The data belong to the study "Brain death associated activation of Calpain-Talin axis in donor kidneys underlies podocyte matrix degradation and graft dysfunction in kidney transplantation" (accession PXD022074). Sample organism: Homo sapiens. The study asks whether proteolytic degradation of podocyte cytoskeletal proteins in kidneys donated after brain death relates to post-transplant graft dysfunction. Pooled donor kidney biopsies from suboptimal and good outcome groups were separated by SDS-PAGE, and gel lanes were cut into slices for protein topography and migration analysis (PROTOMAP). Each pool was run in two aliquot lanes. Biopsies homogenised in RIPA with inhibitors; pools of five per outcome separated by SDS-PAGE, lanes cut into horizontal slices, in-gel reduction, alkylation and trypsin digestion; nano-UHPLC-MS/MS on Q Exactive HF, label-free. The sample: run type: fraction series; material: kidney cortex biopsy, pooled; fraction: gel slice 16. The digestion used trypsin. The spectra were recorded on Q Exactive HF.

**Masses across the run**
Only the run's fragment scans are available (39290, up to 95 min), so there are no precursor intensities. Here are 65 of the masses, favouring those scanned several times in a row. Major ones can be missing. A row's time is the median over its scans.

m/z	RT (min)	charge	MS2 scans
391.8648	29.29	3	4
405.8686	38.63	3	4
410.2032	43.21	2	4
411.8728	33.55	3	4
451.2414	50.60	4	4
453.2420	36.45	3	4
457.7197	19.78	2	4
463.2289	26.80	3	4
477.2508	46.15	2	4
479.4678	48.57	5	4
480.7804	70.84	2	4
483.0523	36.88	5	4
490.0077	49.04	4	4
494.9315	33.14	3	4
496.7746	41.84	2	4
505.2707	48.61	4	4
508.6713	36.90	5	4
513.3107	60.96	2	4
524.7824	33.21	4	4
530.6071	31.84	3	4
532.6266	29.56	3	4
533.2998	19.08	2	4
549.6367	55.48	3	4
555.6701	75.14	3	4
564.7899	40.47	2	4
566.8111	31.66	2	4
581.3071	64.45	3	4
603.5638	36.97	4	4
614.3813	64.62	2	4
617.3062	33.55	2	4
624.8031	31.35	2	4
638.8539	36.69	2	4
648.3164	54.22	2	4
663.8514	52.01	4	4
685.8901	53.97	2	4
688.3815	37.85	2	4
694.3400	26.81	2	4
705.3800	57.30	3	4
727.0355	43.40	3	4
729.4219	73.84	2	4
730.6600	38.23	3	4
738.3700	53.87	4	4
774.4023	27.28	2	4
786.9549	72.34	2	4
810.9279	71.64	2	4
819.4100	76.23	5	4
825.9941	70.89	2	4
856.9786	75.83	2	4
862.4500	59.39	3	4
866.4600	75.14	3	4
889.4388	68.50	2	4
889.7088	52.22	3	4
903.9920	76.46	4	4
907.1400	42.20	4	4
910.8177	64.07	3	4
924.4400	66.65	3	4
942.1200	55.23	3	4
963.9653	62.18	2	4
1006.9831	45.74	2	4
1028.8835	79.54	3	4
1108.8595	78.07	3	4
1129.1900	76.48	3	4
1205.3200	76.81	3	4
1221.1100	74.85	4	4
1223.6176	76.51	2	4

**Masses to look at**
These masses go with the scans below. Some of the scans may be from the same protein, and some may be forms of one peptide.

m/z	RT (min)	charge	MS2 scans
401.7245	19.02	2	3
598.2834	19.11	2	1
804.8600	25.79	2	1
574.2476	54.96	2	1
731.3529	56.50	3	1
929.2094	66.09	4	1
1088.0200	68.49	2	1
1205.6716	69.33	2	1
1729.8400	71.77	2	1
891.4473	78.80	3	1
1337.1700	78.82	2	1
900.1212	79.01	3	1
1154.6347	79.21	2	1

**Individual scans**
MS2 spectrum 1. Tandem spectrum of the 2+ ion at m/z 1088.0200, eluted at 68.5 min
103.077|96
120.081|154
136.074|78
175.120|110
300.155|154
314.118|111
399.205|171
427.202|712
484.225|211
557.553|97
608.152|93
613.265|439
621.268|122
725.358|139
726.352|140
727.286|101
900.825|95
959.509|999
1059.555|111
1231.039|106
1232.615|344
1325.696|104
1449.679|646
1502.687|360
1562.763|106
Fragment assignments: 959.509 y8+; 1232.615 y10+ +SW; 1449.679 y12+ +GC(cam); 1562.763 y13+ +I; 314.118 b3+ +C(pyrocam)GI; 427.202 b4+ +I; 484.225 b5+ +G; 613.265 b6+ +E; 726.352 b7+ +I; 399.205 a4+; 300.155 int. IGE
Sequence: C(pyrocam)GIIGEIGC(cam)SWPLTESERK (low, 40%)

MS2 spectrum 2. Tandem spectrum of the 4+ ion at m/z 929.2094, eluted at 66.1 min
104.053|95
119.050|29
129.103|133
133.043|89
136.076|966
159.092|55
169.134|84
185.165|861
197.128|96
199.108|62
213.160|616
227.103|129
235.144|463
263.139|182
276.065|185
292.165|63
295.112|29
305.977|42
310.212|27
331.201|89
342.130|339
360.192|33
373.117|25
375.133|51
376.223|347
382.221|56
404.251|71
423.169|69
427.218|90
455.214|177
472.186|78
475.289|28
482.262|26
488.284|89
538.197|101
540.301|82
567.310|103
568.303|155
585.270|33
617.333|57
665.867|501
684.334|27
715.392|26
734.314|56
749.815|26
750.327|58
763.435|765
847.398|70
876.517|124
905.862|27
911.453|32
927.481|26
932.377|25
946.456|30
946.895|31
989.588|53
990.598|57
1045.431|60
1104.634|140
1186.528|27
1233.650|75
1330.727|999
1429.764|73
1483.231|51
Fragment assignments: 404.251 y3+ +KEK; 567.310 y4+ +Y; 763.435 y6+ +PV; 382.221 y6++; 876.517 y7+ +L; 989.588 y8+ +L; 1104.634 y9+ +D; 1233.650 y10+ +E; 617.333 y10++; 1330.727 y11+ +P; 665.867 y11++; 715.392 y12++ +V; 213.160 b2+ +LV; 376.223 b3+ +Y; 475.289 b4+ +V; 847.398 b7+ +C(cam)DP; 946.456 b8+ +V; 129.103 y1-H2O+; 185.165 a2+; 169.134 int. PV-CO; 197.128 int. PV; 199.108 int. PE-CO; 227.103 int. PE; 235.144 int. VY-CO; 263.139 int. VY; 276.065 int. C(cam)D; 292.165 int. YK; 295.112 int. MY; 310.212 int. PVL; 342.130 int. PED; 360.192 int. YVP; 373.117 int. C(cam)DP; 375.133 int. VC(cam)D; 423.169 int. YVC(cam); 455.214 int. PEDL; 472.186 int. VC(cam)DP; 482.262 int. PVLGD; 488.284 int. PVYK; 538.197 int. YVC(cam)D; 104.053 imm. M; 133.043 imm. C(cam); 136.076 imm. Y; 159.092 imm. W; 990.598 y8+ isotope
Sequence: LVYVC(cam)DPVLGDKWDGEGSMYVPEDLLPVYKEK (fairly high, 90%)

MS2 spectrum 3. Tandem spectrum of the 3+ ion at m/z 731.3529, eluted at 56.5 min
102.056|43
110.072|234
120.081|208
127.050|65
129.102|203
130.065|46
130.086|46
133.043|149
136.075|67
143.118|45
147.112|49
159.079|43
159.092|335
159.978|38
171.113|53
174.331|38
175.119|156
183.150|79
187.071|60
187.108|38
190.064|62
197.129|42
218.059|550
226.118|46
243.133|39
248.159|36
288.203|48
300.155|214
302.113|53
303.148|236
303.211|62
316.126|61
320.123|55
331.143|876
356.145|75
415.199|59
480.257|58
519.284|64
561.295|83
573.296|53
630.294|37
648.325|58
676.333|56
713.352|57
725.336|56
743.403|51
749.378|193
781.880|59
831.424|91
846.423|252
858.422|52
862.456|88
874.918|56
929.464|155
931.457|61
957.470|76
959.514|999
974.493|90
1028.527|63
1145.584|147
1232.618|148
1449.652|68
Fragment assignments: 147.112 y1+ +K; 303.211 y2+ +R; 519.284 y4+ +SE; 648.325 y5+ +E; 749.378 y6+ +T; 862.456 y7+ +L; 959.514 y8+ +P; 480.257 y8++; 1145.584 y9+ +W; 573.296 y9++; 1232.618 y10+ +S; 1449.652 y12+ +GC(cam); 725.336 y12++; 781.880 y13++ +I; 874.918 y15++ +GE; 931.457 y16++ +I; 218.059 b2+ +C(cam)G; 331.143 b3+ +I; 630.294 b6+ +IGE; 129.102 y1-H2O+; 130.086 y1-NH3+; 133.043 a1+; 190.064 a2+; 303.148 a3+; 143.118 int. GI-CO; 171.113 int. GI; 187.071 int. GE; 243.133 int. EI; 300.155 int. IGE; 102.056 imm. E; 159.092 imm. W
Sequence: C(cam)GIIGEIGC(cam)SWPLTESERK (high, 99%)

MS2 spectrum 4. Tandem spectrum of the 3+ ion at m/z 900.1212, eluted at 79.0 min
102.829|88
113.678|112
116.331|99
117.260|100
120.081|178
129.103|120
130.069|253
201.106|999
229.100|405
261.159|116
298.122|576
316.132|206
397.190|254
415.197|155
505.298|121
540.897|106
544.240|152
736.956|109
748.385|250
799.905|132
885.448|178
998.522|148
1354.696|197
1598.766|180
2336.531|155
Fragment assignments: 505.298 y5+; 748.385 y8+ +GAD; 885.448 y9+ +H; 998.522 y10+ +L; 1354.696 y13+ +NEI; 799.905 y15++ +LM; 229.100 b2+ +(+26)-AM; 316.132 b3+ +S; 415.197 b4+ +V; 544.240 b5+ +E; 129.103 y1-H2O+; 298.122 b3-H2O+; 397.190 b4-H2O+; 201.106 a2+
Sequence: (+26)-AMSVEQLTDVLMNEILHGADGTSIK (low, 40%)

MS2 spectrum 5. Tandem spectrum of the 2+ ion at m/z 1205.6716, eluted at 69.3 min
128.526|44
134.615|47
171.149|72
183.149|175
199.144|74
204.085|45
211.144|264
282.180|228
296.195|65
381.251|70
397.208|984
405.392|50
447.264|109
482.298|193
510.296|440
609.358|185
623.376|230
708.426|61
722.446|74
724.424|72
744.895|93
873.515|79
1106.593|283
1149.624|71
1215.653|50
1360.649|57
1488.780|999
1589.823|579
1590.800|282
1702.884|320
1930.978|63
Fragment assignments: 447.264 y4+; 873.515 y8+; 1149.624 y10+ +FE; 1488.780 y13+ +PNQ; 744.895 y13++; 1589.823 y14+ +T; 1702.884 y15+ +I; 1106.593 y20++; 199.144 b2+ +VV; 296.195 b3+ +P; 708.426 b7+; 171.149 a2+; 183.149 int. PL-CO; 211.144 int. PL; 282.180 int. PLA; 381.251 int. VPLA; 397.208 int. PLAD; 623.376 int. PLADII
Sequence: VVPLADIITPNQFEAELLSGRK (fairly high, 90%)

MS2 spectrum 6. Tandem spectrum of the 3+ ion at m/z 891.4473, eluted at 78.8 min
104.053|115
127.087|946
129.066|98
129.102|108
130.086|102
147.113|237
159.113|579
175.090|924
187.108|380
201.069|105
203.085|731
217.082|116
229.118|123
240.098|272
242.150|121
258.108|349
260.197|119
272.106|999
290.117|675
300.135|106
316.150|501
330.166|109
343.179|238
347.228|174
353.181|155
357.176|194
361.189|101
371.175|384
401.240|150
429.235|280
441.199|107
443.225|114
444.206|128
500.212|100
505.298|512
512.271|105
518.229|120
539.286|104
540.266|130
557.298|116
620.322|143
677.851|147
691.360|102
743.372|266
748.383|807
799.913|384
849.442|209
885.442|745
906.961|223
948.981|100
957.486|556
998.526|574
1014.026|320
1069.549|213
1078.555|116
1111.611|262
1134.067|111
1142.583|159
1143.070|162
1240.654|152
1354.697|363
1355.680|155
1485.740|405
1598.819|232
Fragment assignments: 147.113 y1+ +K; 260.197 y2+ +I; 347.228 y3+ +S; 505.298 y5+ +GT; 620.322 y6+ +D; 691.360 y7+ +A; 748.383 y8+ +G; 885.442 y9+ +H; 443.225 y9++; 998.526 y10+ +L; 1111.611 y11+ +I; 1240.654 y12+ +E; 1354.697 y13+ +N; 677.851 y13++; 1485.740 y14+ +M; 743.372 y14++; 1598.819 y15+ +L; 799.913 y15++; 849.442 y16++ +V; 906.961 y17++ +D; 957.486 y18++ +T; 1014.026 y19++ +L; 1142.583 y21++ +EQ; 203.085 b2+ +AM; 290.117 b3+ +S; 518.229 b5+ +VE; 129.102 y1-H2O+; 130.086 y1-NH3+; 1069.549 y20-NH3++; 1134.067 y21-NH3++; 272.106 b3-H2O+; 371.175 b4-H2O+; 500.212 b5-H2O+; 175.090 a2+; 129.066 int. GA; 159.113 int. SV-CO; 187.108 int. SV; 217.082 int. TD; 229.118 int. VE; 240.098 int. EQ-H2O; 242.150 int. QL; 258.108 int. EQ; 316.150 int. SVE; 330.166 int. LTD; 357.176 int. VEQ; 429.235 int. LTDV; 444.206 int. SVEQ; 104.053 imm. M
Sequence: AMSVEQLTDVLMNEILHGADGTSIK (high, 99%)

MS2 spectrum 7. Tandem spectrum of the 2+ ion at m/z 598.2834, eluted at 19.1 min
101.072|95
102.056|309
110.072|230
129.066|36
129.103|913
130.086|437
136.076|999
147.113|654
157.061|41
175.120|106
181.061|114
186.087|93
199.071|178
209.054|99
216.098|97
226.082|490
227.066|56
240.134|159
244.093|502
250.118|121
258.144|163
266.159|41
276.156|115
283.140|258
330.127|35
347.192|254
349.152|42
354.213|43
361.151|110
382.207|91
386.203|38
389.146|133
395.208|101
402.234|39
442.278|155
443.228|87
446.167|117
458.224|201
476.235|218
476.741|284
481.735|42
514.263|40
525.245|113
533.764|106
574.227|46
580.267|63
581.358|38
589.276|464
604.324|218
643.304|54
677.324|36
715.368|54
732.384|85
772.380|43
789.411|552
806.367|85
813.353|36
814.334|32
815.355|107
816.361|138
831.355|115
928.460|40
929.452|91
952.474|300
Fragment assignments: 147.113 y1+ +K; 276.156 y2+ +E; 347.192 y3+ +A; 476.235 y4+ +E; 732.384 y6+ +QK; 789.411 y7+ +G; 395.208 y7++; 952.474 y8+ +Y; 476.741 y8++; 533.764 y9++ +N; 244.093 b2+ +EN; 129.103 y1-H2O+; 130.086 y1-NH3+; 258.144 y2-H2O+; 458.224 y4-H2O+; 715.368 y6-NH3+; 772.380 y7-NH3+; 386.203 y7-H2O++; 525.245 y9-NH3++; 226.082 b2-H2O+; 227.066 b2-NH3+; 389.146 b3-H2O+; 446.167 b4-H2O+; 574.227 b5-H2O+; 102.056 a1+; 216.098 a2+; 589.276 prec-H2O++; 186.087 int. GQ; 330.127 int. EAE; 349.152 int. YGQ; 443.228 int. GQKE; 101.072 imm. Q; 136.076 imm. Y
Sequence: ENYGQKEAEK (high, 99%)

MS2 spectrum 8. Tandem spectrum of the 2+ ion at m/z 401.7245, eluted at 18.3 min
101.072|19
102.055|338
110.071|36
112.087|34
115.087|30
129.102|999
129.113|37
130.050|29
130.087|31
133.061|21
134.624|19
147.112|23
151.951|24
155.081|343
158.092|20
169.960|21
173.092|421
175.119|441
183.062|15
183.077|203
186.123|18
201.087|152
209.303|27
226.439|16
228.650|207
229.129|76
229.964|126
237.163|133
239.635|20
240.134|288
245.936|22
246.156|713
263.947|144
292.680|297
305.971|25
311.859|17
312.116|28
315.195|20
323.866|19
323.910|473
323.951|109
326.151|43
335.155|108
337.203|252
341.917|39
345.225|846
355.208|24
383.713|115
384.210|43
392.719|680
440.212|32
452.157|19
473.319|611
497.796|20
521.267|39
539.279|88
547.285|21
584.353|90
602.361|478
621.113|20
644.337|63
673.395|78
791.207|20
Fragment assignments: 175.119 y1+ +R; 246.156 y2+ +A; 345.225 y3+ +V; 473.319 y4+ +K; 237.163 y4++; 602.361 y5+ +E; 673.395 y6+ +A; 337.203 y6++; 201.087 b2+ +EA; 158.092 y1-NH3+; 229.129 y2-NH3+; 228.650 y4-NH3++; 584.353 y5-H2O+; 292.680 y5-H2O++; 183.077 b2-H2O+; 312.116 b3-H2O+; 440.212 b4-H2O+; 539.279 b5-H2O+; 102.055 a1+; 173.092 a2+; 392.719 prec-H2O++; 112.087 imm. R-NH3; 129.113 imm. R
Sequence: EAEKVAR (high, 99%)

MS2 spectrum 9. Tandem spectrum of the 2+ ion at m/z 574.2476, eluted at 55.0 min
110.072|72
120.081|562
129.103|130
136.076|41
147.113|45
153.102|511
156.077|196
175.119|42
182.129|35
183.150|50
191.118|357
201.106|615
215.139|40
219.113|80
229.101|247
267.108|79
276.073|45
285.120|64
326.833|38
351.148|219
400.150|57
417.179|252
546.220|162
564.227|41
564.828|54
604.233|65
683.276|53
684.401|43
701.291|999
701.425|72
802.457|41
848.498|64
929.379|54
Fragment assignments: 156.077 y1+ +H; 285.120 y2+ +E; 400.150 y3+ +D; 604.233 y5+ +GF; 701.291 y6+ +P; 351.148 y6++; 929.379 y8+ +PM; 219.113 b2+ +AF; 267.108 y2-H2O+; 683.276 y6-H2O+; 201.106 b2-H2O+; 191.118 a2+; 229.101 int. PM; 417.179 int. PGFD; 546.220 int. PGFDE; 110.072 imm. H; 120.081 imm. F
Sequence: AFPMPGFDEH (high, 99%)

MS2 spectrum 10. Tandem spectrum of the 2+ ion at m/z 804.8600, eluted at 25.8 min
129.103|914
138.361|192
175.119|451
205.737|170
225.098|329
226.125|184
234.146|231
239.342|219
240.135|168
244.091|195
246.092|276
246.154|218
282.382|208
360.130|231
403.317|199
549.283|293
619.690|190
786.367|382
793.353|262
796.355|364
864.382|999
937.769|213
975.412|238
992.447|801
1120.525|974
Fragment assignments: 175.119 y1+ +R; 549.283 y4+ +C(cam)IT; 793.353 y6+ +ED; 864.382 y7+ +A; 992.447 y8+ +Q; 1120.525 y9+ +K; 246.092 b2+ +MN; 360.130 b3+ +N; 975.412 y8-NH3+; 796.355 prec-NH3++; 244.091 int. NE
Sequence: MNNEKQAEDC(cam)ITR (high, 99%)

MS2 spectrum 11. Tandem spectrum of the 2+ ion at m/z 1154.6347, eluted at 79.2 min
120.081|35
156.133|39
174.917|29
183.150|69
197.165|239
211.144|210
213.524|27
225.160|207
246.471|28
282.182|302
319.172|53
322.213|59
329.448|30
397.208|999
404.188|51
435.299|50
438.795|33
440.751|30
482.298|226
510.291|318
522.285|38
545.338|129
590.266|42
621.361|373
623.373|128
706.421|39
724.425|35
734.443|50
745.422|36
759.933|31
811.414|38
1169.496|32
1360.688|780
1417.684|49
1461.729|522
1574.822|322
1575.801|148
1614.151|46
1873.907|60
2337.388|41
Fragment assignments: 319.172 y3+ +SGR; 545.338 y5+ +LL; 745.422 y7+ +AE; 1360.688 y12+; 1461.729 y13+ +T; 1574.822 y14+ +I; 225.160 b2+ +(+26)-VV; 322.213 b3+ +P; 435.299 b4+ +L; 621.361 b6+ +AD; 734.443 b7+ +I; 197.165 a2+; 183.150 int. PL-CO; 211.144 int. PL; 282.182 int. PLA; 397.208 int. PLAD; 510.291 int. PLADI; 623.373 int. PLADII; 120.081 imm. F
Sequence: (+26)-VVPLADIITPNQFEAELLSGR (fairly high, 90%)

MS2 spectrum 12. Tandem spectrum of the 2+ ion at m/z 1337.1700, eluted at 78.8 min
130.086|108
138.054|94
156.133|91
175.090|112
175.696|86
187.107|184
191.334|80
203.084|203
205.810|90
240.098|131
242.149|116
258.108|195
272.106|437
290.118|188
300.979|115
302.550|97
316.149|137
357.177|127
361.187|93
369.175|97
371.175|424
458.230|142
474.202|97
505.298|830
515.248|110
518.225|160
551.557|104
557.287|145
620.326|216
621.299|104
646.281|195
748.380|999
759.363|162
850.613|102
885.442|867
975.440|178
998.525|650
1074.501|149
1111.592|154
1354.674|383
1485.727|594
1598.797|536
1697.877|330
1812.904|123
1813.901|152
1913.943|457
Fragment assignments: 505.298 y5+; 620.326 y6+ +D; 748.380 y8+ +GA; 885.442 y9+ +H; 998.525 y10+ +L; 1111.592 y11+ +I; 1354.674 y13+ +NE; 1485.727 y14+ +M; 1598.797 y15+ +L; 1697.877 y16+ +V; 1812.904 y17+ +D; 1913.943 y18+ +T; 203.084 b2+ +AM; 290.118 b3+ +S; 518.225 b5+ +VE; 646.281 b6+ +Q; 759.363 b7+ +L; 975.440 b9+ +TD; 1074.501 b10+ +V; 130.086 y1-NH3+; 272.106 b3-H2O+; 371.175 b4-H2O+; 175.090 a2+; 187.107 int. SV; 240.098 int. EQ-H2O; 242.149 int. QL; 258.108 int. EQ; 316.149 int. SVE; 357.177 int. VEQ; 1813.901 y17+ isotope
Sequence: AMSVEQLTDVLMNEILHGADGTSIK selected as M+1 (high, 99%)

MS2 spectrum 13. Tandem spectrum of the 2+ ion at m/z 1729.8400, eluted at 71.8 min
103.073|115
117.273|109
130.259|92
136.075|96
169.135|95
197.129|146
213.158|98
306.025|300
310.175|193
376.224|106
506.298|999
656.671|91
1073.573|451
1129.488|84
Fragment assignments: 310.175 y2+ +YK; 506.298 y4+ +PV; 1073.573 y9+; 213.158 b2+ +LV; 376.224 b3+ +Y; 169.135 int. PV-CO; 197.129 int. PV; 136.075 imm. Y
Sequence: LVYVC(cam)DPVLGDKWDGEGSMYVPEDLLPVYK selected as M+2 (low, 60%)

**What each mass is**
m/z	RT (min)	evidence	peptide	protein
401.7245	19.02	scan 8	EAEKVAR	FDPS
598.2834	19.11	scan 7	ENYGQKEAEK	FDPS
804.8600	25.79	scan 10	MNNEKQAEDC(cam)ITR	LANCL1
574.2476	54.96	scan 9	AFPMPGFDEH	SHMT2
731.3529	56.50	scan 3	C(cam)GIIGEIGC(cam)SWPLTESERK	PTER
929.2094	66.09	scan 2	LVYVC(cam)DPVLGDKWDGEGSMYVPEDLLPVYKEK	PDXK
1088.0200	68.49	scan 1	C(pyrocam)GIIGEIGC(cam)SWPLTESERK (only a guess)	PTER, if the peptide is right
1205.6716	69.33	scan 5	VVPLADIITPNQFEAELLSGRK	PDXK
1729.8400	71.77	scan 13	LVYVC(cam)DPVLGDKWDGEGSMYVPEDLLPVYK selected as M+2 (uncertain)	PDXK, if the peptide is right
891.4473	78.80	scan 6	AMSVEQLTDVLMNEILHGADGTSIK	PTER
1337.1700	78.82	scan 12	AMSVEQLTDVLMNEILHGADGTSIK selected as M+1	PTER
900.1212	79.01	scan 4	(+26)-AMSVEQLTDVLMNEILHGADGTSIK (only a guess)	PTER, if the peptide is right
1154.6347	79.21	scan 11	(+26)-VVPLADIITPNQFEAELLSGR	PDXK

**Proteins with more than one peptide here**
- Scans 2, 5 and 11: 3 peptides of Pyridoxal kinase (PDXK, O00764). These scans cover residues 108-161 of its 312 residues. Scan 13 may belong here too.
- Scans 3, 6 and 12: 2 peptides of N-acetyltaurine hydrolase (PTER, Q96BW5). These scans cover residues 139-182 of its 349 residues. Scans 1 and 4 may belong here too.
- Scans 7 and 8: 2 peptides of Farnesyl pyrophosphate synthase (FDPS, P14324). These scans cover residues 354-366 of its 419 residues.